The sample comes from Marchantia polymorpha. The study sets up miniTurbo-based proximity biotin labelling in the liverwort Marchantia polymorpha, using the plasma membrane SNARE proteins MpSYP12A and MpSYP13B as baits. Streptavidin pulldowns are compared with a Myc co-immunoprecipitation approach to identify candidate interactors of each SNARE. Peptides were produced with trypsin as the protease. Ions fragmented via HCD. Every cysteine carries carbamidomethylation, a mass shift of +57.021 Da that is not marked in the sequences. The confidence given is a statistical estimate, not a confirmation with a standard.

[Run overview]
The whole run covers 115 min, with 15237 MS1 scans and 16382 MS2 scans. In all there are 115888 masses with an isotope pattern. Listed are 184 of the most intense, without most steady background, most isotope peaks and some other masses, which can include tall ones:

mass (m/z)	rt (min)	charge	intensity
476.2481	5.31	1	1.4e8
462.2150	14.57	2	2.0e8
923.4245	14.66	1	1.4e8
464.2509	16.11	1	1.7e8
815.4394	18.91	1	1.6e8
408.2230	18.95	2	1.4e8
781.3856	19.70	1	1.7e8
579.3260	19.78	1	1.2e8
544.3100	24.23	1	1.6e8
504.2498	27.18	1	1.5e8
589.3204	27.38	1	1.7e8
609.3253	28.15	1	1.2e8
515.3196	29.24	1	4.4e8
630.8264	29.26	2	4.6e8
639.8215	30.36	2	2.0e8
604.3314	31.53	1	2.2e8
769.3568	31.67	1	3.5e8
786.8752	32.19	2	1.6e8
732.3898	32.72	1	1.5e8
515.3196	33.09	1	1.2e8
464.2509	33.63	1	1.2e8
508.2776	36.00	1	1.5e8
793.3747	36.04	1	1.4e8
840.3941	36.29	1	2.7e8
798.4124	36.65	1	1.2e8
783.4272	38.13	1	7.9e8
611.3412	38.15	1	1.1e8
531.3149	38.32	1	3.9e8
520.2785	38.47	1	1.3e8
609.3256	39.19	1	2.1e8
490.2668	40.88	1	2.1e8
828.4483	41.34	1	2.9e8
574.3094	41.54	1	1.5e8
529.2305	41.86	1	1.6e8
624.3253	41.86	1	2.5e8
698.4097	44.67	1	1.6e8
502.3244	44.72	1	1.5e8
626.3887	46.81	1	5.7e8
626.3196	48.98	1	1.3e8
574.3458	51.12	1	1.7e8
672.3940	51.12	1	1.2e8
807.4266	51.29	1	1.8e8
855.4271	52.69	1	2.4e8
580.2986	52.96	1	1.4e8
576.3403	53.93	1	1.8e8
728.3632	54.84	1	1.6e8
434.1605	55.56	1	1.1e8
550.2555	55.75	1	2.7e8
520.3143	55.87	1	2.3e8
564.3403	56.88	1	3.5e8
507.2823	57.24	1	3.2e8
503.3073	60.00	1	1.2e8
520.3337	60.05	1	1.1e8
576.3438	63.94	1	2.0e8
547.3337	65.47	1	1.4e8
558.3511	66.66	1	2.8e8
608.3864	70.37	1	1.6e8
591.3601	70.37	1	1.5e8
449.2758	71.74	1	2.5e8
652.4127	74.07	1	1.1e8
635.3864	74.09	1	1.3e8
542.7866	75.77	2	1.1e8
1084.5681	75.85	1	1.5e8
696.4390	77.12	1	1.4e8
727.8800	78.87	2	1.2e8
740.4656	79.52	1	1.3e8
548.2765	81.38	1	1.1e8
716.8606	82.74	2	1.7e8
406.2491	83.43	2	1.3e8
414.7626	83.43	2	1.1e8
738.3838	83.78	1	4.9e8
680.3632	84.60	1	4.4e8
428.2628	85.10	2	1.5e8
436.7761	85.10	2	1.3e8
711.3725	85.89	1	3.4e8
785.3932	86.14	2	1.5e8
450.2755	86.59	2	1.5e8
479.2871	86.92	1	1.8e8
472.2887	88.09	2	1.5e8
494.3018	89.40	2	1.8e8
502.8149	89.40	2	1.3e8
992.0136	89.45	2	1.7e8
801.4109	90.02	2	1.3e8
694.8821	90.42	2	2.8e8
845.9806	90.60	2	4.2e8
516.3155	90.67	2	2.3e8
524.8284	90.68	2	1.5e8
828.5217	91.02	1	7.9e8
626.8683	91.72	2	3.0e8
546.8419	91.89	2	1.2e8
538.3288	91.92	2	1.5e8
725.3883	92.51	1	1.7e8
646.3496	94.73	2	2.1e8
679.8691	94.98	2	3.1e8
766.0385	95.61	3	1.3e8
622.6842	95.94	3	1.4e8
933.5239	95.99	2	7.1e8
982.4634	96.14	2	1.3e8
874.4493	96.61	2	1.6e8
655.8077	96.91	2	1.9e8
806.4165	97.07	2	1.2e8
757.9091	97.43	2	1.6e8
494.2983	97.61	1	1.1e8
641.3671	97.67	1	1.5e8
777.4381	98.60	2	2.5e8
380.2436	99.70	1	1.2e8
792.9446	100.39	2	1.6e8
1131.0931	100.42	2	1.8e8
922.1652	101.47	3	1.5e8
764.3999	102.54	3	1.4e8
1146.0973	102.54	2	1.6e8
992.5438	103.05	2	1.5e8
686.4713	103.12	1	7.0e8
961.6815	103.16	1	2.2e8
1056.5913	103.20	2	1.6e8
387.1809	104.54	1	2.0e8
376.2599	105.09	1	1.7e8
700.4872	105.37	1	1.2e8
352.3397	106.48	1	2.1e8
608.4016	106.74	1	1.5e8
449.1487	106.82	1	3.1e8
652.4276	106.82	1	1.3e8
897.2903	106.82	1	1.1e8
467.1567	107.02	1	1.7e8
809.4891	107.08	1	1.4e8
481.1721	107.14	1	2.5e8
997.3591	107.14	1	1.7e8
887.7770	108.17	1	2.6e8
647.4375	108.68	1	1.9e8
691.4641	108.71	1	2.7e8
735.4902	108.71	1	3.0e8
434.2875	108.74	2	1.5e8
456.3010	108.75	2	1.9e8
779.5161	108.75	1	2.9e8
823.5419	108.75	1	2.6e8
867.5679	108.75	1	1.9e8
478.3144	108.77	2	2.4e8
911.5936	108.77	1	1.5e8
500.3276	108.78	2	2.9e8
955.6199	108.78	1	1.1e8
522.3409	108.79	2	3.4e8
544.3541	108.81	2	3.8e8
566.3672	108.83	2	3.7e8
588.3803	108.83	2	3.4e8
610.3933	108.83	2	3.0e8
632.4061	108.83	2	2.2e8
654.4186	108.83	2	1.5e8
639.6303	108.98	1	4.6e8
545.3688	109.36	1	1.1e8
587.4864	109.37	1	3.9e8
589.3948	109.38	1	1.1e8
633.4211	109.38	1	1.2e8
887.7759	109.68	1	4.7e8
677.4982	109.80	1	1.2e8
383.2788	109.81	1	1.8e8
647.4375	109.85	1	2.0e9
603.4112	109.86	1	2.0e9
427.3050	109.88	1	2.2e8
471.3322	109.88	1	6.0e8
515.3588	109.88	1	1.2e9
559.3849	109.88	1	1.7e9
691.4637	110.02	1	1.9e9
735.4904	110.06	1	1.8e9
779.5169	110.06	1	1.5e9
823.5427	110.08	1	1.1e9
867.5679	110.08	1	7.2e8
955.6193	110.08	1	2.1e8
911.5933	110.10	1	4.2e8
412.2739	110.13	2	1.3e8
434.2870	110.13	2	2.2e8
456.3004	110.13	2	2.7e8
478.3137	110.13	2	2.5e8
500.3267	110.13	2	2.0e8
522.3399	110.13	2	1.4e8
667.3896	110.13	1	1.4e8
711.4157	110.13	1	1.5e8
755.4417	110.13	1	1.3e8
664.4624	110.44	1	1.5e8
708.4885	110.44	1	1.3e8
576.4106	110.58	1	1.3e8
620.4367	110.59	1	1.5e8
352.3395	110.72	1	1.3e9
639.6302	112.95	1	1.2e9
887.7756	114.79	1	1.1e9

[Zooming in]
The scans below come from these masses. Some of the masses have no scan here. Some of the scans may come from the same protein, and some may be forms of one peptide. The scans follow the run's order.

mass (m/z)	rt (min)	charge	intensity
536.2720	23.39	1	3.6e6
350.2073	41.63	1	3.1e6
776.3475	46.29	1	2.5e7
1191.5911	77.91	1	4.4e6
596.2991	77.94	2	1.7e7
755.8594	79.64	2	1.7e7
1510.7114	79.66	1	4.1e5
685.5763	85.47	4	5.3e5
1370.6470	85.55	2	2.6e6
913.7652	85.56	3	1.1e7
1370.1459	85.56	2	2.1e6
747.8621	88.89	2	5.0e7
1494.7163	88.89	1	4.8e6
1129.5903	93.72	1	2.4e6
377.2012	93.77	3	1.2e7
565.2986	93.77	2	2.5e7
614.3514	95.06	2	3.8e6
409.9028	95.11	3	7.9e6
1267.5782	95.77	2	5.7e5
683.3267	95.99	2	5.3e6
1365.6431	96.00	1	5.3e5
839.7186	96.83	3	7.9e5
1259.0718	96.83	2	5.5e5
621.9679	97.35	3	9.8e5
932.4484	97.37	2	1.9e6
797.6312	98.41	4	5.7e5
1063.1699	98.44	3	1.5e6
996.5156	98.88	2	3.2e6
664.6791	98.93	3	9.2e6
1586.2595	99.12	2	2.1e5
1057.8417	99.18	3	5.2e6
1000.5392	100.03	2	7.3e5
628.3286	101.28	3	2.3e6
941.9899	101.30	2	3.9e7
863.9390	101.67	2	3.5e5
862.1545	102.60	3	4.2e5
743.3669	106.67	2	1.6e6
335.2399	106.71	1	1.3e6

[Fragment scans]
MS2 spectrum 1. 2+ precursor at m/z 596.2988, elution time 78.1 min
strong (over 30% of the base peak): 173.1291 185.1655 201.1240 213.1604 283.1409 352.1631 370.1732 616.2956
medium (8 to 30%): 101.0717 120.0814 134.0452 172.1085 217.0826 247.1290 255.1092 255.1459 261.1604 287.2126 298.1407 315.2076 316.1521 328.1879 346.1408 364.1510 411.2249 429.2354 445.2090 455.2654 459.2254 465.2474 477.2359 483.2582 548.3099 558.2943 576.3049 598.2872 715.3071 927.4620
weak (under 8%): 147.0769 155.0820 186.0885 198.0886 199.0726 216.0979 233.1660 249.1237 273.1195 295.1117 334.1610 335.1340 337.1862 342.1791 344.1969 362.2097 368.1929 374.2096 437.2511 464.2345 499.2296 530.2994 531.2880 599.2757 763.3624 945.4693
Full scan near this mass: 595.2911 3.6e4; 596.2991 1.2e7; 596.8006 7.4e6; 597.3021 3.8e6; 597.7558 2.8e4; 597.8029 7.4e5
Candidates:
#1 LVDTFPGQSID (confidence 0.99)
Fragment annotation:
m/z 101.0717: Q immonium
m/z 120.0814: F immonium
m/z 134.0452: y1
m/z 155.0820: int PG
m/z 173.1291: int SI-CO
m/z 185.1655: a2
m/z 186.0885: int GQ
m/z 198.0886: int QS-H2O
m/z 199.0726: int DT-H2O
m/z 201.1240: int SI
m/z 213.1604: b2
m/z 216.0979: int QS
m/z 217.0826: int DT
m/z 247.1290: y2
m/z 249.1237: int TF
m/z 255.1092: int GQS-H2O
m/z 273.1195: int GQS
m/z 283.1409: int PGQ
m/z 316.1521: y3-H2O
m/z 328.1879: b3
m/z 334.1610: y3
m/z 346.1408: int DTF-H2O
m/z 364.1510: int DTF
m/z 370.1732: int PGQS
m/z 411.2249: b4-H2O
m/z 429.2354: b4
m/z 483.2582: int PGQSI
m/z 548.3099: a5
m/z 558.2943: b5-H2O
m/z 576.3049: b5
m/z 598.2872: y6-H2O
m/z 616.2956: y6
m/z 763.3624: y7
m/z 927.4620: b9-H2O
m/z 945.4693: b9

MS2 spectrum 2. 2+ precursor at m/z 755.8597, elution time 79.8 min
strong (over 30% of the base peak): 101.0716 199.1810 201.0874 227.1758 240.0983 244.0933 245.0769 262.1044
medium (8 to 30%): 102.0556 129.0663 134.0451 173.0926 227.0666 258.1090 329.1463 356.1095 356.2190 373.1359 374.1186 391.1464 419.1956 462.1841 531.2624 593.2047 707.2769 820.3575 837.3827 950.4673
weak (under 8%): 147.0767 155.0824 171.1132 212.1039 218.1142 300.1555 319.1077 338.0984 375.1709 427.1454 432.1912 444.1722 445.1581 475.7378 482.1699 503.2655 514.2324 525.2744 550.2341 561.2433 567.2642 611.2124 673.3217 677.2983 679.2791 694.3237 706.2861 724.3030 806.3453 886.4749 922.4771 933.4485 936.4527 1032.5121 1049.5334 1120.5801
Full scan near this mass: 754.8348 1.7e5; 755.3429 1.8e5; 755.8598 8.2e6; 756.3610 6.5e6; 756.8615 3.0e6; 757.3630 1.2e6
Candidates:
#1 LLEYGNM(ox)LVAEQD (confidence 0.99)
Fragment annotation:
m/z 101.0716: Q immonium
m/z 102.0556: E immonium
m/z 134.0451: y1
m/z 171.1132: int VA
m/z 173.0926: int AE-CO
m/z 199.1810: a2
m/z 201.0874: int AE
m/z 227.1758: b2
m/z 240.0983: int EQ-H2O
m/z 244.0933: y2-H2O
m/z 245.0769: y2-NH3
m/z 258.1090: int EQ
m/z 262.1044: y2
m/z 300.1555: int VAE
m/z 319.1077: int GNM(ox)
m/z 329.1463: int AEQ
m/z 356.2190: b3
m/z 373.1359: y3-H2O
m/z 374.1186: y3-NH3
m/z 375.1709: int NM(ox)L
m/z 391.1464: y3
m/z 432.1912: int GNM(ox)L
m/z 444.1722: y4-H2O
m/z 445.1581: y4-NH3
m/z 462.1841: y4
m/z 482.1699: int YGNM(ox)
m/z 673.3217: b6-NH3
m/z 820.3575: b7-NH3
m/z 837.3827: b7
m/z 886.4749: b8-CH4SO
m/z 922.4771: a8
m/z 933.4485: b8-NH3
m/z 950.4673: b8
m/z 1032.5121: b9-NH3
m/z 1049.5334: b9
m/z 1120.5801: b10

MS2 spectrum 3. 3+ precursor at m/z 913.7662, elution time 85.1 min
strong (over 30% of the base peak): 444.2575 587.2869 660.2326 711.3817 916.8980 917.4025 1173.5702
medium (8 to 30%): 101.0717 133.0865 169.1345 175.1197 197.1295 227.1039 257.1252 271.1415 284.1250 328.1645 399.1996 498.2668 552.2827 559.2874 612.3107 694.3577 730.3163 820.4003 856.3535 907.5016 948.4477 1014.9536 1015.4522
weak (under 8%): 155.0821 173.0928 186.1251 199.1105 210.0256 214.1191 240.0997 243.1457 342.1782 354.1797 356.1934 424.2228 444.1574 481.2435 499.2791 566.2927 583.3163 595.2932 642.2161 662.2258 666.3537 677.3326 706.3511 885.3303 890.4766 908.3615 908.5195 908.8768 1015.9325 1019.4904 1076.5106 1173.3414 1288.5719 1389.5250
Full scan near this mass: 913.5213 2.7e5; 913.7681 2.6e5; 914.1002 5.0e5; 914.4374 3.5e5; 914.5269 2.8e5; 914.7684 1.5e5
Candidates:
#1 AAQQVNVPVPEGCTDPGAQNFDPTAR (confidence 0.99)
Fragment annotation:
m/z 101.0717: Q immonium
m/z 155.0821: int PG
m/z 169.1345: int VP-CO
m/z 173.0928: int TA
m/z 175.1197: y1
m/z 197.1295: int VP
m/z 214.1191: y4-NH3 2+
m/z 227.1039: int PE
m/z 243.1457: a3
m/z 257.1252: int QQ
m/z 271.1415: b3
m/z 284.1250: int PEG
m/z 328.1645: int AQQ
m/z 342.1782: int QVN
m/z 354.1797: int PGAQ
m/z 356.1934: int QQV
m/z 399.1996: b4
m/z 444.1574: int PEGC
m/z 444.2575: y4
m/z 481.2435: b5-NH3
m/z 498.2668: b5
m/z 559.2874: y5
m/z 587.2869: y11 2+
m/z 595.2932: b6-NH3
m/z 612.3107: b6
m/z 660.2326: int PEGCTD
m/z 694.3577: b7-NH3
m/z 706.3511: y6
m/z 711.3817: b7
m/z 820.4003: y7
m/z 890.4766: b9-NH3
m/z 907.5016: b9
m/z 916.8980: y17 2+
m/z 917.4025: y17 2+ isotope
m/z 948.4477: y8
m/z 1014.9536: y19 2+
m/z 1015.4522: y19 2+ isotope
m/z 1019.4904: y9
m/z 1076.5106: y10
m/z 1173.5702: y11
m/z 1288.5719: y12

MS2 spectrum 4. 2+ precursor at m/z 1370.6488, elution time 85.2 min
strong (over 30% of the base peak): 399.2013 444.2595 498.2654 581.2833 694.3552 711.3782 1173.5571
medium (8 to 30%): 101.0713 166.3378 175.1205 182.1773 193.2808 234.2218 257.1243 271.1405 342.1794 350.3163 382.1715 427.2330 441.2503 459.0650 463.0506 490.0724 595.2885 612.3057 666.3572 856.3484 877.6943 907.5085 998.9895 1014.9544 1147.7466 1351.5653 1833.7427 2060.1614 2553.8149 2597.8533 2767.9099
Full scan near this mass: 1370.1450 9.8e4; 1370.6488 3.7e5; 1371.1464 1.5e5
Candidates:
#1 AAQQVNVPVPEGCTDPGAQNFDPTAR at M+1 (confidence 0.90)
Fragment annotation:
m/z 101.0713: Q immonium
m/z 175.1205: y1
m/z 257.1243: int QQ
m/z 271.1405: b3
m/z 342.1794: int QVN
m/z 382.1715: b4-NH3
m/z 399.2013: b4
m/z 427.2330: y4-NH3
m/z 444.2595: y4
m/z 498.2654: b5
m/z 595.2885: b6-NH3
m/z 612.3057: b6
m/z 694.3552: b7-NH3
m/z 711.3782: b7
m/z 907.5085: b9
m/z 1014.9544: y19 2+
m/z 1173.5571: y11

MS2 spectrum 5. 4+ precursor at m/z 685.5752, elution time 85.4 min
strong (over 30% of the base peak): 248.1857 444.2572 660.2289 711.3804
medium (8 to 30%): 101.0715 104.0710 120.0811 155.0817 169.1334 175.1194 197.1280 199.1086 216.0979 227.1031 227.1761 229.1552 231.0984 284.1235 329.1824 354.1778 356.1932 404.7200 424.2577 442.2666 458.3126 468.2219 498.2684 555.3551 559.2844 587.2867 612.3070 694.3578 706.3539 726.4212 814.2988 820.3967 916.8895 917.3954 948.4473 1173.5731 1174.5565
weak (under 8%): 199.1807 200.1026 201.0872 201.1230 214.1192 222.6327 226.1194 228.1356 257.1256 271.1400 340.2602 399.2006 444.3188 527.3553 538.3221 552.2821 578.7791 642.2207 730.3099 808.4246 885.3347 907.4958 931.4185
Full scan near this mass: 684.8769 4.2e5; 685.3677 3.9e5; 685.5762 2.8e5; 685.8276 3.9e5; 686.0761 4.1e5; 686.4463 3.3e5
Same neutral mass as scan 3, at another charge and at about the same time. Shared peaks include that scan's y4, y5, y6, y7, y8, y11, y11 2+ and y17 2+.
Candidates:
#1 AAQQVNVPVPEGCTDPGAQNFDPTAR (confidence 0.99)
Fragment annotation:
m/z 101.0715: Q immonium
m/z 120.0811: F immonium
m/z 155.0817: int PG
m/z 169.1334: int VP-CO
m/z 175.1194: y1
m/z 197.1280: int VP
m/z 199.1086: int PT
m/z 200.1026: int AQ
m/z 214.1192: y4-NH3 2+
m/z 222.6327: y4 2+
m/z 226.1194: int PGA
m/z 227.1031: int PE
m/z 228.1356: int QV
m/z 257.1256: int QQ
m/z 271.1400: b3
m/z 284.1235: int PEG
m/z 354.1778: int PGAQ
m/z 356.1932: int QQV
m/z 399.2006: b4
m/z 444.2572: y4
m/z 468.2219: int PGAQN
m/z 498.2684: b5
m/z 559.2844: y5
m/z 578.7791: y11-NH3 2+
m/z 587.2867: y11 2+
m/z 612.3070: b6
m/z 660.2289: int PEGCTD
m/z 694.3578: b7-NH3
m/z 706.3539: y6
m/z 711.3804: b7
m/z 808.4246: b8
m/z 820.3967: y7
m/z 907.4958: b9
m/z 916.8895: y17 2+
m/z 917.3954: y17 2+ isotope
m/z 931.4185: y8-NH3
m/z 948.4473: y8
m/z 1173.5731: y11

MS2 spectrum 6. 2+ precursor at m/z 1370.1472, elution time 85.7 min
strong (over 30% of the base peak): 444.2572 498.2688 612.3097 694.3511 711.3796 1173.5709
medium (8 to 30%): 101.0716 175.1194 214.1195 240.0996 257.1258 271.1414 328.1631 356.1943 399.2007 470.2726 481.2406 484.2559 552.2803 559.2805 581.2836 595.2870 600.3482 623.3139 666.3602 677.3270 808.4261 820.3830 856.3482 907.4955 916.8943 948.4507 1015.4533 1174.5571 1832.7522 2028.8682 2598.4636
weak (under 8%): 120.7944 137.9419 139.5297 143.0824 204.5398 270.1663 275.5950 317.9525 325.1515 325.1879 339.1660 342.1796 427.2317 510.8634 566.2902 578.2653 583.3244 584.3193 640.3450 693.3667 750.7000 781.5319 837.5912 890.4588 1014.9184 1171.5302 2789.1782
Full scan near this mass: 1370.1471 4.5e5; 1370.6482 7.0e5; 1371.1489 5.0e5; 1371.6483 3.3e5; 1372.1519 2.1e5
Same neutral mass as scan 3, in a different charge state. Shared peaks include that scan's b9, y1, y4, y5, y7, y8, y11 and y17 2+.
Candidates:
#1 AAQQVNVPVPEGCTDPGAQNFDPTAR (confidence 0.99)
Fragment annotation:
m/z 101.0716: Q immonium
m/z 143.0824: b2
m/z 175.1194: y1
m/z 214.1195: int VN
m/z 257.1258: int QQ
m/z 271.1414: b3
m/z 328.1631: int AQQ
m/z 342.1796: int QVN
m/z 356.1943: int QQV
m/z 399.2007: b4
m/z 427.2317: y4-NH3
m/z 444.2572: y4
m/z 470.2726: a5
m/z 481.2406: b5-NH3
m/z 498.2688: b5
m/z 559.2805: y5
m/z 584.3193: a6
m/z 595.2870: b6-NH3
m/z 612.3097: b6
m/z 693.3667: b7-H2O
m/z 694.3511: b7-NH3
m/z 711.3796: b7
m/z 808.4261: b8
m/z 820.3830: y7
m/z 890.4588: b9-NH3
m/z 907.4955: b9
m/z 916.8943: y17 2+
m/z 948.4507: y8
m/z 1173.5709: y11
m/z 1832.7522: y17
m/z 2028.8682: y19

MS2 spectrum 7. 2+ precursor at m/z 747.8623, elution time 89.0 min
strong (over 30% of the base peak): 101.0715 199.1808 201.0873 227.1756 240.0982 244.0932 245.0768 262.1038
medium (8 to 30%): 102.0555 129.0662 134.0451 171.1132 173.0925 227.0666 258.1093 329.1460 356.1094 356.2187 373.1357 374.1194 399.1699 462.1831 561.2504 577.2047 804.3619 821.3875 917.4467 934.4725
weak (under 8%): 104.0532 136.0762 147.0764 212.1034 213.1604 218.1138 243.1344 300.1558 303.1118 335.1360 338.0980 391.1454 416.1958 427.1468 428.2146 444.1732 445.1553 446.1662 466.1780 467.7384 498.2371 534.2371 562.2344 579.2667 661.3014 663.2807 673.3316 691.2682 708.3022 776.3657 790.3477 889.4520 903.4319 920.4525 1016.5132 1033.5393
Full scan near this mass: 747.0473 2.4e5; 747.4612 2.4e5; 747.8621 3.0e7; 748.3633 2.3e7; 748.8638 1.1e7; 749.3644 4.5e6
Relative to scan 2, the neutral mass is about 15.99 Da lighter. The peaks in common include scan 2's b2, b3, y1, y2, y3 and y4. Shifted by that mass: scan 2's b7 to 821.3875, b8 to 934.4725, b9 to 1033.5393.
Candidates:
#1 LLEYGNMLVAEQD (confidence 0.99)
Fragment annotation:
m/z 101.0715: Q immonium
m/z 102.0555: E immonium
m/z 104.0532: M immonium
m/z 134.0451: y1
m/z 136.0762: Y immonium
m/z 171.1132: int VA
m/z 173.0925: int AE-CO
m/z 199.1808: a2
m/z 201.0873: int AE
m/z 213.1604: int LV
m/z 227.1756: b2
m/z 240.0982: int EQ-H2O
m/z 243.1344: int LE
m/z 244.0932: y2-H2O
m/z 245.0768: y2-NH3
m/z 258.1093: int EQ
m/z 262.1038: y2
m/z 300.1558: int VAE
m/z 303.1118: int GNM
m/z 329.1460: int AEQ
m/z 335.1360: int YGN
m/z 356.2187: b3
m/z 373.1357: y3-H2O
m/z 374.1194: y3-NH3
m/z 391.1454: y3
m/z 416.1958: int GNML
m/z 428.2146: int VAEQ
m/z 444.1732: y4-H2O
m/z 445.1553: y4-NH3
m/z 462.1831: y4
m/z 466.1780: int YGNM
m/z 561.2504: y5
m/z 804.3619: b7-NH3
m/z 821.3875: b7
m/z 917.4467: b8-NH3
m/z 934.4725: b8
m/z 1016.5132: b9-NH3
m/z 1033.5393: b9

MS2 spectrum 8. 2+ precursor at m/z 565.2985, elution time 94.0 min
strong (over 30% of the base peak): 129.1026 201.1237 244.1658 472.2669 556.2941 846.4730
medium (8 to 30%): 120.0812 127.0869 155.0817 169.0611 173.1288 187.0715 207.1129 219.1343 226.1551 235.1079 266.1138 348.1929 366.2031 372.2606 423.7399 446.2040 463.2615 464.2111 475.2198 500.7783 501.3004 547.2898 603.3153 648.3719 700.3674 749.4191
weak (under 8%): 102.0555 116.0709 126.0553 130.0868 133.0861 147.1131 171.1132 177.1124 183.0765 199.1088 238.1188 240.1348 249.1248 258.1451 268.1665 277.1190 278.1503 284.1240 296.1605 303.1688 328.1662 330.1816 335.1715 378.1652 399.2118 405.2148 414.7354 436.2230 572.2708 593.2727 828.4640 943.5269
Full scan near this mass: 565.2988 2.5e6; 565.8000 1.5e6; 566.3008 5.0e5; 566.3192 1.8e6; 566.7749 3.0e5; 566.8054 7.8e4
Candidates:
#1 EGPPTFEKPK (confidence 0.99)
Fragment annotation:
m/z 102.0555: a1
m/z 120.0812: F immonium
m/z 127.0869: int GP-CO
m/z 129.1026: y1-H2O
m/z 130.0868: y1-NH3
m/z 147.1131: y1
m/z 155.0817: int GP
m/z 169.0611: b2-H2O
m/z 171.1132: int PT-CO
m/z 187.0715: b2
m/z 199.1088: int PT
m/z 226.1551: y2-H2O
m/z 240.1348: int EK-H2O
m/z 244.1658: y2
m/z 249.1248: int TF
m/z 258.1451: int EK
m/z 266.1138: b3-H2O
m/z 277.1190: int FE
m/z 278.1503: int PPT-H2O
m/z 284.1240: b3
m/z 296.1605: int PPT
m/z 372.2606: y3
m/z 378.1652: int TFE
m/z 405.2148: int FEK
m/z 414.7354: y7-H2O 2+
m/z 423.7399: y7 2+
m/z 463.2615: y8-H2O 2+
m/z 464.2111: b5-H2O
m/z 472.2669: y8 2+
m/z 475.2198: int PTFE
m/z 500.7783: y9 2+
m/z 501.3004: y4
m/z 556.2941: parent-H2O 2+
m/z 572.2708: int PPTFE
m/z 603.3153: int PTFEK
m/z 648.3719: y5
m/z 700.3674: int PPTFEK
m/z 749.4191: y6
m/z 828.4640: y7-H2O
m/z 846.4730: y7
m/z 943.5269: y8

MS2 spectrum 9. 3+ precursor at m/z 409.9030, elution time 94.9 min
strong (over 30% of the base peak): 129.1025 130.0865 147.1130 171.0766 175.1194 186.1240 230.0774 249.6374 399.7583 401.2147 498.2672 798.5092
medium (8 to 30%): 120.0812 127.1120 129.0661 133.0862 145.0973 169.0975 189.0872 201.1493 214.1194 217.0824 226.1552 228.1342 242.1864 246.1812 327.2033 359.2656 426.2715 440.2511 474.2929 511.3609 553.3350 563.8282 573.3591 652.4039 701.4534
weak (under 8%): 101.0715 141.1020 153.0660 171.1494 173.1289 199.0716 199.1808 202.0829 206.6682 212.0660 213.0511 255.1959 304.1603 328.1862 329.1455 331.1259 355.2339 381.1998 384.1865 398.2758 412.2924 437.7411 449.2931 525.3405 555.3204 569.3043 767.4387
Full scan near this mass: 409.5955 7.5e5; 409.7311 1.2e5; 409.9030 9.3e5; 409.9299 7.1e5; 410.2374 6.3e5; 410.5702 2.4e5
Candidates:
#1 TDNVPKVDIVK (confidence 0.99)
Fragment annotation:
m/z 129.1025: y1-H2O
m/z 130.0865: y1-NH3
m/z 147.1130: y1
m/z 189.0872: a2
m/z 199.0716: b2-H2O
m/z 217.0824: b2
m/z 246.1812: y2
m/z 328.1862: int VDI
m/z 329.1455: int DNV
m/z 331.1259: b3
m/z 359.2656: y3
m/z 399.7583: y7 2+
m/z 440.2511: int PKVD
m/z 449.2931: y8 2+
m/z 474.2929: y4
m/z 553.3350: int PKVDI
m/z 563.8282: y10 2+
m/z 573.3591: y5
m/z 652.4039: int PKVDIV
m/z 701.4534: y6
m/z 798.5092: y7

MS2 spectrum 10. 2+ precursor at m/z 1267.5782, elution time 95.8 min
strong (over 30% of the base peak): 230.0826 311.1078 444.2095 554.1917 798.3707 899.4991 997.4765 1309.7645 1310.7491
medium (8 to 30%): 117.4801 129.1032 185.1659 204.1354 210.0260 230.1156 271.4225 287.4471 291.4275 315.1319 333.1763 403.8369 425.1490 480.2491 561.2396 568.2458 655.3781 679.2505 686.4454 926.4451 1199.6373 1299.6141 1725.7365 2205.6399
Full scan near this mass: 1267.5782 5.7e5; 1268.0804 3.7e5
Candidates:
#1 YM(ox)NEAALGDANADAIAQGNFFEGK at M+1 (confidence 0.90)
Fragment annotation:
m/z 129.1032: y1-H2O
m/z 204.1354: y2
m/z 311.1078: b2
m/z 315.1319: int NEA
m/z 333.1763: y3
m/z 425.1490: b3
m/z 480.2491: y4
m/z 554.1917: b4
m/z 679.2505: b6-NH3
m/z 798.3707: y7
m/z 926.4451: y8
m/z 997.4765: y9

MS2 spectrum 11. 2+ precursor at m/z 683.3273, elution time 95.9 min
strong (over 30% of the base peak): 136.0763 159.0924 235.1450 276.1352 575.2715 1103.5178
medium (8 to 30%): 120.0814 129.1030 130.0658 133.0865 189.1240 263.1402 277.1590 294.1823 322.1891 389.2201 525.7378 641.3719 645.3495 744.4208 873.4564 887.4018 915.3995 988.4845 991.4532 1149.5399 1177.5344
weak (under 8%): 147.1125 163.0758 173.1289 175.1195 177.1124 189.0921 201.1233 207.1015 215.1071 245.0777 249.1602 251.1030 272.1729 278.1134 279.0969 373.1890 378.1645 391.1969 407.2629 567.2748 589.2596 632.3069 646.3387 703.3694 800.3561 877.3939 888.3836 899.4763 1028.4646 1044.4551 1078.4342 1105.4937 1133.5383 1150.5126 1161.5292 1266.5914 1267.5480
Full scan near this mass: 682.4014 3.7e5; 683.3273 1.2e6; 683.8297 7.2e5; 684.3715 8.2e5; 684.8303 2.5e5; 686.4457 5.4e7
Candidates:
#1 VYDDEVRNWIG (confidence 0.99)
Fragment annotation:
m/z 136.0763: Y immonium
m/z 159.0924: W immonium
m/z 189.1240: y2
m/z 235.1450: a2
m/z 245.0777: int DE
m/z 251.1030: int YD-CO
m/z 263.1402: b2
m/z 279.0969: int YD
m/z 378.1645: b3
m/z 589.2596: b9 2+
m/z 645.3495: y5
m/z 744.4208: y6
m/z 873.4564: y7
m/z 877.3939: b7
m/z 988.4845: y8
m/z 991.4532: b8
m/z 1103.5178: y9
m/z 1149.5399: a9
m/z 1177.5344: b9
m/z 1266.5914: y10

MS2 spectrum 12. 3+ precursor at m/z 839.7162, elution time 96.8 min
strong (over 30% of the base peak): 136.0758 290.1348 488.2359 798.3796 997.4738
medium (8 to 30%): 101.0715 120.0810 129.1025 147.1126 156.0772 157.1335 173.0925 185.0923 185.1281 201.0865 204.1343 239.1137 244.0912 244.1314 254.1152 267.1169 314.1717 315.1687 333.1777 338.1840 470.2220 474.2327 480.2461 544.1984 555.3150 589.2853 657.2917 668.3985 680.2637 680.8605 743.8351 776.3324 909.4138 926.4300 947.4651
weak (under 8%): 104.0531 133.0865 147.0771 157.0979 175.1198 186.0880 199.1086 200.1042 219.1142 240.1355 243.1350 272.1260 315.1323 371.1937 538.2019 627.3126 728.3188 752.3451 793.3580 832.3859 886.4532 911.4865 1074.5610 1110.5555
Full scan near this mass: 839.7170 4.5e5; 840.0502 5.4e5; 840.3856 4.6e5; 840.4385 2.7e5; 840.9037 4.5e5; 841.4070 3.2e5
Candidates:
#1 YMNEAALGDANADAIAQGNFFEGK (confidence 0.99)
Fragment annotation:
m/z 101.0715: Q immonium
m/z 104.0531: M immonium
m/z 120.0810: F immonium
m/z 129.1025: y1-H2O
m/z 136.0758: Y immonium
m/z 147.1126: y1
m/z 204.1343: y2
m/z 244.0912: int GDA
m/z 254.1152: int EAA-H2O
m/z 267.1169: a2
m/z 272.1260: int EAA
m/z 315.1323: int NEA
m/z 315.1687: y3-H2O
m/z 333.1777: y3
m/z 371.1937: int ADAI
m/z 480.2461: y4
m/z 538.2019: b4
m/z 627.3126: y5
m/z 680.2637: b6
m/z 776.3324: b7-NH3
m/z 793.3580: b7
m/z 798.3796: y7
m/z 909.4138: y8-NH3
m/z 926.4300: y8
m/z 997.4738: y9
m/z 1110.5555: y10

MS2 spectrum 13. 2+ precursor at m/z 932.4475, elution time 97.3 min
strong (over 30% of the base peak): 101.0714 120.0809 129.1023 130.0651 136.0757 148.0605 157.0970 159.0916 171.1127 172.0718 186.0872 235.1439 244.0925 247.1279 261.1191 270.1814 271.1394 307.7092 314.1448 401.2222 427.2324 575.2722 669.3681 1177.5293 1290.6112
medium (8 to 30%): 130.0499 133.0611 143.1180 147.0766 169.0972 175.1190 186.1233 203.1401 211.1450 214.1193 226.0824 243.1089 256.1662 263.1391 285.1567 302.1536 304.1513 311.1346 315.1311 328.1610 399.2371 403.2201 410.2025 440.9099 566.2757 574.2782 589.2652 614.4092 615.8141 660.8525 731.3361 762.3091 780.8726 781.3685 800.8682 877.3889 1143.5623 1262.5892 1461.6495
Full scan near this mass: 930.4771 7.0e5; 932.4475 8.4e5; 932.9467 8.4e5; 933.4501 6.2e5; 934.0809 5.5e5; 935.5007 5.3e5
Against scan 11, the neutral mass is about 498.24 Da heavier. Shared peaks include that scan's b2, b7, b9 and b9 2+.
Candidates:
#1 VYDDEVRNWIGNVGVE (confidence 0.99)
Fragment annotation:
m/z 130.0499: y1-H2O
m/z 136.0757: Y immonium
m/z 148.0605: y1
m/z 159.0916: W immonium
m/z 235.1439: a2
m/z 247.1279: y2
m/z 256.1662: int VGV
m/z 263.1391: b2
m/z 271.1394: int GNV
m/z 285.1567: int IGN
m/z 304.1513: y3
m/z 328.1610: int GNVG
m/z 403.2201: y4
m/z 574.2782: y6
m/z 589.2652: b9 2+
m/z 669.3681: y7-H2O
m/z 731.3361: b12 2+
m/z 780.8726: b13 2+
m/z 781.3685: b13 2+ isotope
m/z 800.8682: b14-NH3 2+
m/z 877.3889: b7
m/z 1177.5293: b9
m/z 1290.6112: b10
m/z 1461.6495: b12

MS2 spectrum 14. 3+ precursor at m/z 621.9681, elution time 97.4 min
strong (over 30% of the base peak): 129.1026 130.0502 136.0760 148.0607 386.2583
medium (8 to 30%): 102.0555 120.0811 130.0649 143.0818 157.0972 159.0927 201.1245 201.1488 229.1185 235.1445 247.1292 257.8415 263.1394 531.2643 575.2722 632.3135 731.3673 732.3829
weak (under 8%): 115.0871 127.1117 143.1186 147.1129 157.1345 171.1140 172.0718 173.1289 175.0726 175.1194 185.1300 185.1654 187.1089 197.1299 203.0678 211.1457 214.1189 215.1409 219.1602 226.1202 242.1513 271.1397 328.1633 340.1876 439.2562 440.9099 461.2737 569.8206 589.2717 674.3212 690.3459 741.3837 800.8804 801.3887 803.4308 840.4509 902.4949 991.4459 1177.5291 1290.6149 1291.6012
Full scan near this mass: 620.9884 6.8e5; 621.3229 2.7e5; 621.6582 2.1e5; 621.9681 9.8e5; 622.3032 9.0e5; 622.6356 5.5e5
Same neutral mass as scan 13, at another charge and at about the same time. Shared peaks include scan 13's b2, b9, b9 2+, b10, y1 and y2.
Candidates:
#1 VYDDEVRNWIGNVGVE (confidence 0.90)
Fragment annotation:
m/z 102.0555: E immonium
m/z 130.0502: y1-H2O
m/z 136.0760: Y immonium
m/z 148.0607: y1
m/z 159.0927: W immonium
m/z 229.1185: y2-H2O
m/z 235.1445: a2
m/z 247.1292: y2
m/z 263.1394: b2
m/z 271.1397: int GNV
m/z 328.1633: int GNVG
m/z 589.2717: b9 2+
m/z 674.3212: b11 2+
m/z 800.8804: b14-NH3 2+
m/z 801.3887: y14 2+
m/z 991.4459: b8
m/z 1177.5291: b9
m/z 1290.6149: b10

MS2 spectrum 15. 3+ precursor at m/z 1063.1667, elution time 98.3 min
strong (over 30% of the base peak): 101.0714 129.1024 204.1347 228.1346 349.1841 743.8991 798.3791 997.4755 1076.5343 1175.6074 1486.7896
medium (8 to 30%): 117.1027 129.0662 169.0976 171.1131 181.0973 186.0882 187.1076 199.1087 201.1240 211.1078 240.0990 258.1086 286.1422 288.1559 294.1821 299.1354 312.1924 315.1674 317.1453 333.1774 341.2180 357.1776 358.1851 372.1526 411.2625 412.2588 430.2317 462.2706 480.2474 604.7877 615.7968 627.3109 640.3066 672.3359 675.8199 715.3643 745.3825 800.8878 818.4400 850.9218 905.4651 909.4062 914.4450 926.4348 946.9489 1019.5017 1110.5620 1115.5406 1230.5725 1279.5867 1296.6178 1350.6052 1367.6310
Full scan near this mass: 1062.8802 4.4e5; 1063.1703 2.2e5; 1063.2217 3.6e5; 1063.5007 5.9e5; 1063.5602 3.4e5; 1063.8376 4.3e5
Relative to scan 12, this peptide measures about 670.35 Da heavier. Recurring here: scan 12's y2, y3, y4, y5, y7, y8, y9 and y10.
Candidates:
#1 VQLADKYM(ox)NEAALGDANADAIAQGNFFEGK (confidence 0.90)
Fragment annotation:
m/z 101.0714: Q immonium
m/z 129.1024: y1-H2O
m/z 171.1131: int LG
m/z 186.0882: int AN
m/z 187.1076: y2-NH3
m/z 204.1347: y2
m/z 211.1078: b2-NH3
m/z 228.1346: b2
m/z 258.1086: int ADA
m/z 286.1422: int LGD
m/z 315.1674: y3-H2O
m/z 333.1774: y3
m/z 341.2180: b3
m/z 357.1776: int ALGD
m/z 372.1526: int DANA
m/z 412.2588: b4
m/z 480.2474: y4
m/z 604.7877: b10 2+
m/z 627.3109: y5
m/z 640.3066: b11 2+
m/z 675.8199: b12 2+
m/z 798.3791: y7
m/z 818.4400: b7
m/z 909.4062: y8-NH3
m/z 926.4348: y8
m/z 997.4755: y9
m/z 1110.5620: y10
m/z 1279.5867: b11
m/z 1296.6178: y12

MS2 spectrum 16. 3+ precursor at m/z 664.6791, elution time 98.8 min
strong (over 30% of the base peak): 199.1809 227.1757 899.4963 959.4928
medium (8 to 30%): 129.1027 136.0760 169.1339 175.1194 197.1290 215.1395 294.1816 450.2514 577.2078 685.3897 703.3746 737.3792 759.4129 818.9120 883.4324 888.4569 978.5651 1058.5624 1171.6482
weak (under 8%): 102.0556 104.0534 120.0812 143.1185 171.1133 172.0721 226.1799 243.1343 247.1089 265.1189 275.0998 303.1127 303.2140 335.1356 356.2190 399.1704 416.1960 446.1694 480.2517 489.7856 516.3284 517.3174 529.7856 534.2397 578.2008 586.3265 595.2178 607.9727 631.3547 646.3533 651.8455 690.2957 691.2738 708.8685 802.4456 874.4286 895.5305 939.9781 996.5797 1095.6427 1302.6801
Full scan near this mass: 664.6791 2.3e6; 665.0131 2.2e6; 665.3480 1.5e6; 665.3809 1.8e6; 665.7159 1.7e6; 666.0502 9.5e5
Against scan 7, the neutral mass is about 497.31 Da heavier. Recurring here: scan 7's b2 and b3. Shifted by that mass: that scan's y1 to 631.3547 (y5 here), y2 to 759.4129 (y6 here), y3 to 888.4569 (y7 here), y4 to 959.4928 (y8 here), y5 to 1058.5624 (y9 here).
Candidates:
#1 LLEYGNMLVAEQDNVKR (confidence 0.99)
Fragment annotation:
m/z 102.0556: E immonium
m/z 104.0534: M immonium
m/z 136.0760: Y immonium
m/z 143.1185: int VA-CO
m/z 171.1133: int VA
m/z 172.0721: int GN
m/z 175.1194: y1
m/z 199.1809: a2
m/z 215.1395: int LE-CO
m/z 227.1757: b2
m/z 243.1343: int LE
m/z 303.1127: int GNM
m/z 303.2140: y2
m/z 335.1356: int YGN
m/z 356.2190: b3
m/z 416.1960: int GNML
m/z 480.2517: y8 2+
m/z 516.3284: y4
m/z 529.7856: y9 2+
m/z 586.3265: y10 2+
m/z 631.3547: y5
m/z 651.8455: y11 2+
m/z 708.8685: y12 2+
m/z 737.3792: y13 2+
m/z 759.4129: y6
m/z 818.9120: y14 2+
m/z 874.4286: y15-H2O 2+
m/z 883.4324: y15 2+
m/z 888.4569: y7
m/z 939.9781: y16 2+
m/z 959.4928: y8
m/z 1058.5624: y9
m/z 1171.6482: y10
m/z 1302.6801: y11

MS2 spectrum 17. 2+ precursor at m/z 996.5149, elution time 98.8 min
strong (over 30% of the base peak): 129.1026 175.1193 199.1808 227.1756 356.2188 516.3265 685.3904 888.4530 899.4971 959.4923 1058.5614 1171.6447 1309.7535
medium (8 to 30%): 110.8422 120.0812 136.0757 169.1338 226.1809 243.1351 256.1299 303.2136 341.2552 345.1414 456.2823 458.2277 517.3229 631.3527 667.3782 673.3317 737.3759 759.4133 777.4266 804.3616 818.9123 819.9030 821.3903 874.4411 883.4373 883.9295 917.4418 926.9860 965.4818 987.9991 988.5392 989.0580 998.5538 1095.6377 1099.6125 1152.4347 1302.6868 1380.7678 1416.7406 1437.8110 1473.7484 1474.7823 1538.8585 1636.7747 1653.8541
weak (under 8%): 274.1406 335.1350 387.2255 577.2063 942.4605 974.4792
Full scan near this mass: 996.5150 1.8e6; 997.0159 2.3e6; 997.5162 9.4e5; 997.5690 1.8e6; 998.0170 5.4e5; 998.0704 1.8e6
The same neutral mass as scan 16, in a different charge state and at about the same time. Recurring here: scan 16's y7, y8, y9, y10, y11, y13 2+, y14 2+ and y15 2+.
Candidates:
#1 LLEYGNMLVAEQDNVKR (confidence 0.99)
Fragment annotation:
m/z 136.0757: Y immonium
m/z 175.1193: y1
m/z 199.1808: a2
m/z 227.1756: b2
m/z 243.1351: int LE
m/z 303.2136: y2
m/z 335.1350: int YGN
m/z 356.2188: b3
m/z 516.3265: y4
m/z 631.3527: y5
m/z 737.3759: y13 2+
m/z 759.4133: y6
m/z 804.3616: b7-NH3
m/z 818.9123: y14 2+
m/z 821.3903: b7
m/z 883.4373: y15 2+
m/z 888.4530: y7
m/z 917.4418: b8-NH3
m/z 942.4605: y8-NH3
m/z 959.4923: y8
m/z 987.9991: parent-NH3 2+
m/z 1058.5614: y9
m/z 1171.6447: y10
m/z 1302.6868: y11
m/z 1416.7406: y12
m/z 1473.7484: y13

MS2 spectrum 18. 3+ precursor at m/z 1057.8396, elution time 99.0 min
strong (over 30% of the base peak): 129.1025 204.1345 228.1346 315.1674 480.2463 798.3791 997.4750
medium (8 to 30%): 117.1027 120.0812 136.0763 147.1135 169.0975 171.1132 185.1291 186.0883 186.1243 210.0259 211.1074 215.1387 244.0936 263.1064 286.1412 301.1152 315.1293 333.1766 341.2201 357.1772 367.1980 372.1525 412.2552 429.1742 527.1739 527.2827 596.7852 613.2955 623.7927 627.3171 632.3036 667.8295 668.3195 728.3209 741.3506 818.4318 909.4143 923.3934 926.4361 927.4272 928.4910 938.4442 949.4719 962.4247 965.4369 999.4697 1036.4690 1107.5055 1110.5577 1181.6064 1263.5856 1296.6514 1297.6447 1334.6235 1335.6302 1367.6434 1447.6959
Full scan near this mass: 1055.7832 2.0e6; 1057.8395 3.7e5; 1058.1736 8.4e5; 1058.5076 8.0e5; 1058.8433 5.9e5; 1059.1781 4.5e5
Relative to scan 15, the neutral mass is about 15.98 Da lighter. Shared peaks include scan 15's y2, y3, y4, y5, y7, y8, y9 and y10. Shifted by that mass, divided by the ion's charge: that scan's b10 2+ to 596.7852, b11 to 1263.5856, b11 2+ to 632.3036, b12 2+ to 667.8295.
Candidates:
#1 VQLADKYMNEAALGDANADAIAQGNFFEGK (confidence 0.99)
Fragment annotation:
m/z 120.0812: F immonium
m/z 129.1025: y1-H2O
m/z 136.0763: Y immonium
m/z 147.1135: y1
m/z 171.1132: int LG
m/z 185.1291: int LA
m/z 186.0883: int AN
m/z 186.1243: y2-H2O
m/z 204.1345: y2
m/z 211.1074: b2-NH3
m/z 228.1346: b2
m/z 244.0936: int NE
m/z 286.1412: int LGD
m/z 301.1152: int DAN
m/z 315.1293: int NEA
m/z 315.1674: y3-H2O
m/z 333.1766: y3
m/z 341.2201: b3
m/z 357.1772: int ALGD
m/z 372.1525: int DANA
m/z 412.2552: b4
m/z 480.2463: y4
m/z 527.2827: b5
m/z 596.7852: b10 2+
m/z 623.7927: b11-NH3 2+
m/z 627.3171: y5
m/z 632.3036: b11 2+
m/z 667.8295: b12 2+
m/z 741.3506: y6
m/z 798.3791: y7
m/z 818.4318: b7
m/z 909.4143: y8-NH3
m/z 926.4361: y8
m/z 938.4442: b18 2+
m/z 949.4719: b8
m/z 997.4750: y9
m/z 1110.5577: y10
m/z 1181.6064: y11
m/z 1263.5856: b11
m/z 1334.6235: b12
m/z 1335.6302: b12 isotope
m/z 1367.6434: y13

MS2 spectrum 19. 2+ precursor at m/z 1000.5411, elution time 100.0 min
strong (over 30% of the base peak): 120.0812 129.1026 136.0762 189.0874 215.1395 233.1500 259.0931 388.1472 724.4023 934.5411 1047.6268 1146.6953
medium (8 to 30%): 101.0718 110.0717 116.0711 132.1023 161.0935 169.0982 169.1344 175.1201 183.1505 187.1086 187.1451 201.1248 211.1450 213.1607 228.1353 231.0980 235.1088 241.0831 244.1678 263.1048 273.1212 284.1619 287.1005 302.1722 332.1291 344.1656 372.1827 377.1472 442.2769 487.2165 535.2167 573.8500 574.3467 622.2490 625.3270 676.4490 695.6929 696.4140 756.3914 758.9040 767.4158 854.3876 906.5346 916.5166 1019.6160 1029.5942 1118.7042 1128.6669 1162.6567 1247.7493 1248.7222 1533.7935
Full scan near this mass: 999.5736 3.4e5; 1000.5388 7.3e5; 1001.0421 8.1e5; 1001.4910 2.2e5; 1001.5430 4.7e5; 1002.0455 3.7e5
Candidates:
#1 EEIPRVPIIVTGNDFSTL (confidence 0.99)
Fragment annotation:
m/z 120.0812: F immonium
m/z 132.1023: y1
m/z 161.0935: int ST-CO
m/z 183.1505: int IP-CO
m/z 189.0874: int ST
m/z 201.1248: int VT
m/z 211.1450: int IP
m/z 213.1607: int IV
m/z 215.1395: y2-H2O
m/z 231.0980: a2
m/z 233.1500: y2
m/z 235.1088: int FS
m/z 241.0831: b2-H2O
m/z 259.0931: b2
m/z 263.1048: int DF
m/z 273.1212: int TGN
m/z 287.1005: int GND
m/z 302.1722: y3-H2O
m/z 372.1827: b3
m/z 377.1472: int NDF
m/z 388.1472: int TGND
m/z 573.8500: b10 2+
m/z 574.3467: b10 2+ isotope
m/z 625.3270: b5
m/z 676.4490: int PRVPII
m/z 724.4023: b6
m/z 758.9040: b14-NH3 2+
m/z 767.4158: b14 2+
m/z 854.3876: y8
m/z 916.5166: b8-H2O
m/z 934.5411: b8
m/z 1047.6268: b9
m/z 1118.7042: a10
m/z 1128.6669: b10-H2O
m/z 1146.6953: b10
m/z 1247.7493: b11

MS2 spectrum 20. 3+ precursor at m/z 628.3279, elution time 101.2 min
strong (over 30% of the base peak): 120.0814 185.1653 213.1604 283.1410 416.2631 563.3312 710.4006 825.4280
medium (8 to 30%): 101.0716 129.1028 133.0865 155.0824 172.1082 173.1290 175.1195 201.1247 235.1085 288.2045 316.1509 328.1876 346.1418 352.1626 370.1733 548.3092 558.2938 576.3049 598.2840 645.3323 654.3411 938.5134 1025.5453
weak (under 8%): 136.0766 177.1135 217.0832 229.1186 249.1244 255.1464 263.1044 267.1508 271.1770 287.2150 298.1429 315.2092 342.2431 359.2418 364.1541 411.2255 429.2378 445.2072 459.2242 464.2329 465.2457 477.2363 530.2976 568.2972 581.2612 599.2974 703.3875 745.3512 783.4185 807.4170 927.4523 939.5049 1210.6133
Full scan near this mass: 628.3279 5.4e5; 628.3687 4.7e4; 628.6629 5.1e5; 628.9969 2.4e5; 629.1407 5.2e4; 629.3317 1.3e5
Compared with scan 1, the neutral mass is about 691.38 Da heavier. Recurring here: that scan's b2, b3, b4 and b5. Shifted by that mass: scan 1's y1 to 825.4280 (y7 here), y2 to 938.5134 (y8 here), y3 to 1025.5453 (y9 here).
Candidates:
#1 LVDTFPGQSIDFFGALR (confidence 0.99)
Fragment annotation:
m/z 101.0716: Q immonium
m/z 120.0814: F immonium
m/z 155.0824: int PG
m/z 173.1290: int SI-CO
m/z 175.1195: y1
m/z 185.1653: a2
m/z 201.1247: int SI
m/z 213.1604: b2
m/z 217.0832: int DT
m/z 229.1186: int ID
m/z 235.1085: int DF-CO
m/z 249.1244: int TF
m/z 263.1044: int DF
m/z 271.1770: y2-NH3
m/z 283.1410: int PGQ
m/z 288.2045: y2
m/z 298.1429: int VDT-H2O
m/z 316.1509: int VDT
m/z 328.1876: b3
m/z 346.1418: int DTF-H2O
m/z 359.2418: y3
m/z 364.1541: int DTF
m/z 370.1733: int PGQS
m/z 411.2255: b4-H2O
m/z 416.2631: y4
m/z 429.2378: b4
m/z 548.3092: a5
m/z 558.2938: b5-H2O
m/z 563.3312: y5
m/z 568.2972: y10-H2O 2+
m/z 576.3049: b5
m/z 598.2840: int PGQSID
m/z 645.3323: y12-H2O 2+
m/z 654.3411: y12 2+
m/z 710.4006: y6
m/z 807.4170: y7-H2O
m/z 825.4280: y7
m/z 927.4523: b9-H2O
m/z 938.5134: y8
m/z 1025.5453: y9

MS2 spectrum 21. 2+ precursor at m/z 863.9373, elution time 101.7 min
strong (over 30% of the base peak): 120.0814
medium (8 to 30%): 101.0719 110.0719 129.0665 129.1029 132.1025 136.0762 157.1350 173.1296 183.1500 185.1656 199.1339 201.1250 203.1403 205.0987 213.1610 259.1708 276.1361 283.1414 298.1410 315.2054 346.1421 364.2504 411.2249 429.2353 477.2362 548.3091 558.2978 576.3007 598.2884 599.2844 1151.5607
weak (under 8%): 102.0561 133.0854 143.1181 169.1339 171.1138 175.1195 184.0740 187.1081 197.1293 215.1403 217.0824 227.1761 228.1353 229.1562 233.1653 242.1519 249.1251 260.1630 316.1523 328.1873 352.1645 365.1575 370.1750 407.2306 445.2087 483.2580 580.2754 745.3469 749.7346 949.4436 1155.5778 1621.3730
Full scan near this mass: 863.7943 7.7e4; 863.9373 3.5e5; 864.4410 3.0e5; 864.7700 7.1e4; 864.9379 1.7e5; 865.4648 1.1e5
Against scan 20, the neutral mass is about 156.10 Da lighter. Shared peaks include that scan's b2, b3, b4 and b5. Moved by the same mass: scan 20's y2 to 132.1025 (y1 here), y3 to 203.1403 (y2 here), y4 to 260.1630 (y3 here), y5 to 407.2306 (y4 here).
Candidates:
#1 LVDTFPGQSIDFFGAL (confidence 0.99)
Fragment annotation:
m/z 101.0719: Q immonium
m/z 120.0814: F immonium
m/z 132.1025: y1
m/z 185.1656: a2
m/z 203.1403: y2
m/z 213.1610: b2
m/z 242.1519: y3-H2O
m/z 260.1630: y3
m/z 276.1361: int FGA
m/z 283.1414: int PGQ
m/z 298.1410: int VDT-H2O
m/z 316.1523: int VDT
m/z 328.1873: b3
m/z 352.1645: int FFG
m/z 370.1750: int PGQS
m/z 407.2306: y4
m/z 411.2249: b4-H2O
m/z 429.2353: b4
m/z 483.2580: int PGQSI
m/z 548.3091: a5
m/z 558.2978: b5-H2O
m/z 576.3007: b5
m/z 598.2884: int PGQSID
m/z 1155.5778: b11-H2O

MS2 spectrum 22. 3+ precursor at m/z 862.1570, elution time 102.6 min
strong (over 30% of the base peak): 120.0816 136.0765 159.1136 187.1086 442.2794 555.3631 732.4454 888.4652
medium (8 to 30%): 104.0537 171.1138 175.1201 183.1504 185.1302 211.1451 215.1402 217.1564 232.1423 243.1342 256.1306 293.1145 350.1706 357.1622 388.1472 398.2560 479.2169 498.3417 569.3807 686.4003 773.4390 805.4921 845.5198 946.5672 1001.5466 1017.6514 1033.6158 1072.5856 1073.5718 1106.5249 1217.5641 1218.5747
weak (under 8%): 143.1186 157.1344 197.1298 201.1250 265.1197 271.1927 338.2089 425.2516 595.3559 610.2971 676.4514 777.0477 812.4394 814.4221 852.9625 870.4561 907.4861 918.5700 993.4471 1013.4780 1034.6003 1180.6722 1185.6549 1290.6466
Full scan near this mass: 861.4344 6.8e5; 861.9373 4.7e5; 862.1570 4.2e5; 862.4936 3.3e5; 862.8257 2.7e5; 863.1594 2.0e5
Candidates:
#1 EIPRVPIIVTGNDFSTLYAPLIR (confidence 0.99)
Fragment annotation:
m/z 120.0816: F immonium
m/z 136.0765: Y immonium
m/z 175.1201: y1
m/z 215.1402: a2
m/z 243.1342: b2
m/z 388.1472: int TGND
m/z 498.3417: y4
m/z 569.3807: y5
m/z 595.3559: b5
m/z 676.4514: int PRVPII
m/z 732.4454: y6
m/z 805.4921: b7
m/z 845.5198: y7
m/z 870.4561: b16 2+
m/z 918.5700: b8
m/z 946.5672: y8
m/z 1017.6514: b9
m/z 1033.6158: y9
m/z 1180.6722: y10

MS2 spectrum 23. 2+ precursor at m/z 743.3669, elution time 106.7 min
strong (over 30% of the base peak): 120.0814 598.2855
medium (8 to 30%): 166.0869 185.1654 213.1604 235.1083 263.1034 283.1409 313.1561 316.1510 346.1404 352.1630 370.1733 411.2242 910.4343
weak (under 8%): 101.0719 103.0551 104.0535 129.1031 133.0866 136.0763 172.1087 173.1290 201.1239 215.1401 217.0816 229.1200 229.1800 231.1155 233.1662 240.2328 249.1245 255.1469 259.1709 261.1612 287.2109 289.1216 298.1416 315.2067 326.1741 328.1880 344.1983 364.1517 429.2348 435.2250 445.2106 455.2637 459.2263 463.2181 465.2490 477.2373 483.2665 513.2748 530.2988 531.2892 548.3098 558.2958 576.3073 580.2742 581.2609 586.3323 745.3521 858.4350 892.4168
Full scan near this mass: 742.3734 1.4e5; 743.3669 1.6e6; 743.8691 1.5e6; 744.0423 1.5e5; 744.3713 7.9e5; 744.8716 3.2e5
Compared with scan 21, the neutral mass is about 241.14 Da lighter. Shared peaks include scan 21's b2, b3, b4 and b5. Moved by the same mass: that scan's y4 to 166.0869 (y1 here).
Candidates:
#1 LVDTFPGQSIDFF (confidence 0.99)
Fragment annotation:
m/z 101.0719: Q immonium
m/z 120.0814: F immonium
m/z 166.0869: y1
m/z 173.1290: int SI-CO
m/z 185.1654: a2
m/z 201.1239: int SI
m/z 213.1604: b2
m/z 217.0816: int DT
m/z 229.1200: int ID
m/z 231.1155: int TF-H2O
m/z 235.1083: int DF-CO
m/z 249.1245: int TF
m/z 263.1034: int DF
m/z 283.1409: int PGQ
m/z 298.1416: int VDT-H2O
m/z 313.1561: y2
m/z 316.1510: int VDT
m/z 328.1880: b3
m/z 346.1404: int DTF-H2O
m/z 364.1517: int DTF
m/z 370.1733: int PGQS
m/z 411.2242: b4-H2O
m/z 429.2348: b4
m/z 463.2181: int VDTF
m/z 548.3098: a5
m/z 558.2958: b5-H2O
m/z 576.3073: b5
m/z 598.2855: int PGQSID
m/z 858.4350: b8
m/z 892.4168: y8-H2O
m/z 910.4343: y8

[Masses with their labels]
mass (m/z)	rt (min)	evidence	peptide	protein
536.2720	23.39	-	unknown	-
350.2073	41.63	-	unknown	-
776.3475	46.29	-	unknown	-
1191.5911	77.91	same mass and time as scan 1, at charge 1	LVDTFPGQSID	Ribulose bisphosphate carboxylase/oxygenase activase, chloroplastic (A0A176WIP6)
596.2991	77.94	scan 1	LVDTFPGQSID	Ribulose bisphosphate carboxylase/oxygenase activase, chloroplastic (A0A176WIP6)
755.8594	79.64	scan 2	LLEYGNM(ox)LVAEQD	Ribulose bisphosphate carboxylase/oxygenase activase, chloroplastic (A0A176WIP6)
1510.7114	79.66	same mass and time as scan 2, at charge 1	LLEYGNM(ox)LVAEQD	Ribulose bisphosphate carboxylase/oxygenase activase, chloroplastic (A0A176WIP6)
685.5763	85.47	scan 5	AAQQVNVPVPEGCTDPGAQNFDPTAR	Ribulose bisphosphate carboxylase/oxygenase activase, chloroplastic (A0A176WIP6)
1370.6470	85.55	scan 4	AAQQVNVPVPEGCTDPGAQNFDPTAR at M+1	Ribulose bisphosphate carboxylase/oxygenase activase, chloroplastic (A0A176WIP6)
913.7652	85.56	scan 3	AAQQVNVPVPEGCTDPGAQNFDPTAR	Ribulose bisphosphate carboxylase/oxygenase activase, chloroplastic (A0A176WIP6)
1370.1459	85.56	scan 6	AAQQVNVPVPEGCTDPGAQNFDPTAR	Ribulose bisphosphate carboxylase/oxygenase activase, chloroplastic (A0A176WIP6)
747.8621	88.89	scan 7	LLEYGNMLVAEQD	Ribulose bisphosphate carboxylase/oxygenase activase, chloroplastic (A0A176WIP6)
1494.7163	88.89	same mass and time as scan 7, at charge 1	LLEYGNMLVAEQD	Ribulose bisphosphate carboxylase/oxygenase activase, chloroplastic (A0A176WIP6)
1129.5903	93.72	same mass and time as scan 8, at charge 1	EGPPTFEKPK	Ribulose bisphosphate carboxylase/oxygenase activase, chloroplastic (A0A176WIP6)
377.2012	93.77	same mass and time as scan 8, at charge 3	EGPPTFEKPK	Ribulose bisphosphate carboxylase/oxygenase activase, chloroplastic (A0A176WIP6)
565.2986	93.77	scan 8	EGPPTFEKPK	Ribulose bisphosphate carboxylase/oxygenase activase, chloroplastic (A0A176WIP6)
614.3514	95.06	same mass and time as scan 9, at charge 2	TDNVPKVDIVK	Ribulose bisphosphate carboxylase/oxygenase activase, chloroplastic (A0A176WIP6)
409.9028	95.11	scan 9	TDNVPKVDIVK	Ribulose bisphosphate carboxylase/oxygenase activase, chloroplastic (A0A176WIP6)
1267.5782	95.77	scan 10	YM(ox)NEAALGDANADAIAQGNFFEGK at M+1	Ribulose bisphosphate carboxylase/oxygenase activase, chloroplastic (A0A176WIP6)
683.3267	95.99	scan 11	VYDDEVRNWIG	Ribulose bisphosphate carboxylase/oxygenase activase, chloroplastic (A0A176WIP6)
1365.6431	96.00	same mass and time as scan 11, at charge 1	VYDDEVRNWIG	Ribulose bisphosphate carboxylase/oxygenase activase, chloroplastic (A0A176WIP6)
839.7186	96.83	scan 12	YMNEAALGDANADAIAQGNFFEGK	Ribulose bisphosphate carboxylase/oxygenase activase, chloroplastic (A0A176WIP6)
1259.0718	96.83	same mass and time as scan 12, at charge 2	YMNEAALGDANADAIAQGNFFEGK	Ribulose bisphosphate carboxylase/oxygenase activase, chloroplastic (A0A176WIP6)
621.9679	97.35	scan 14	VYDDEVRNWIGNVGVE	Ribulose bisphosphate carboxylase/oxygenase activase, chloroplastic (A0A176WIP6)
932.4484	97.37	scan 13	VYDDEVRNWIGNVGVE	Ribulose bisphosphate carboxylase/oxygenase activase, chloroplastic (A0A176WIP6)
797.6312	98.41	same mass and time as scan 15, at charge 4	VQLADKYM(ox)NEAALGDANADAIAQGNFFEGK	Ribulose bisphosphate carboxylase/oxygenase activase, chloroplastic (A0A176WIP6)
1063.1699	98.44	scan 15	VQLADKYM(ox)NEAALGDANADAIAQGNFFEGK	Ribulose bisphosphate carboxylase/oxygenase activase, chloroplastic (A0A176WIP6)
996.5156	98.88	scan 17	LLEYGNMLVAEQDNVKR	Ribulose bisphosphate carboxylase/oxygenase activase, chloroplastic (A0A176WIP6)
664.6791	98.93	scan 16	LLEYGNMLVAEQDNVKR	Ribulose bisphosphate carboxylase/oxygenase activase, chloroplastic (A0A176WIP6)
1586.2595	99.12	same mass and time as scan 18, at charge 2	VQLADKYMNEAALGDANADAIAQGNFFEGK	Ribulose bisphosphate carboxylase/oxygenase activase, chloroplastic (A0A176WIP6)
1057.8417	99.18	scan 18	VQLADKYMNEAALGDANADAIAQGNFFEGK	Ribulose bisphosphate carboxylase/oxygenase activase, chloroplastic (A0A176WIP6)
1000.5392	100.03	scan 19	EEIPRVPIIVTGNDFSTL	Ribulose bisphosphate carboxylase/oxygenase activase, chloroplastic (A0A176WIP6)
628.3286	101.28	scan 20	LVDTFPGQSIDFFGALR	Ribulose bisphosphate carboxylase/oxygenase activase, chloroplastic (A0A176WIP6)
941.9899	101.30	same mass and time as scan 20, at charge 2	LVDTFPGQSIDFFGALR	Ribulose bisphosphate carboxylase/oxygenase activase, chloroplastic (A0A176WIP6)
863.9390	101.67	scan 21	LVDTFPGQSIDFFGAL	Ribulose bisphosphate carboxylase/oxygenase activase, chloroplastic (A0A176WIP6)
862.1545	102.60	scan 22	EIPRVPIIVTGNDFSTLYAPLIR	Ribulose bisphosphate carboxylase/oxygenase activase, chloroplastic (A0A176WIP6)
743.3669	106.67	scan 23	LVDTFPGQSIDFF	Ribulose bisphosphate carboxylase/oxygenase activase, chloroplastic (A0A176WIP6)
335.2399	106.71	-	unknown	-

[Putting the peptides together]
- Scans 1, 2, 3, 4, 5, 6, 7, 8, 9, 10, 11, 12, 13, 14, 15, 16, 17, 18, 19, 20, 21, 22 and 23: 15 peptides of Ribulose bisphosphate carboxylase/oxygenase activase, chloroplastic (AXG93_3242s1460, A0A176WIP6). These scans cover residues 274-297, 323-350, 353-368, 379-388 and 394-466 of its 479 residues.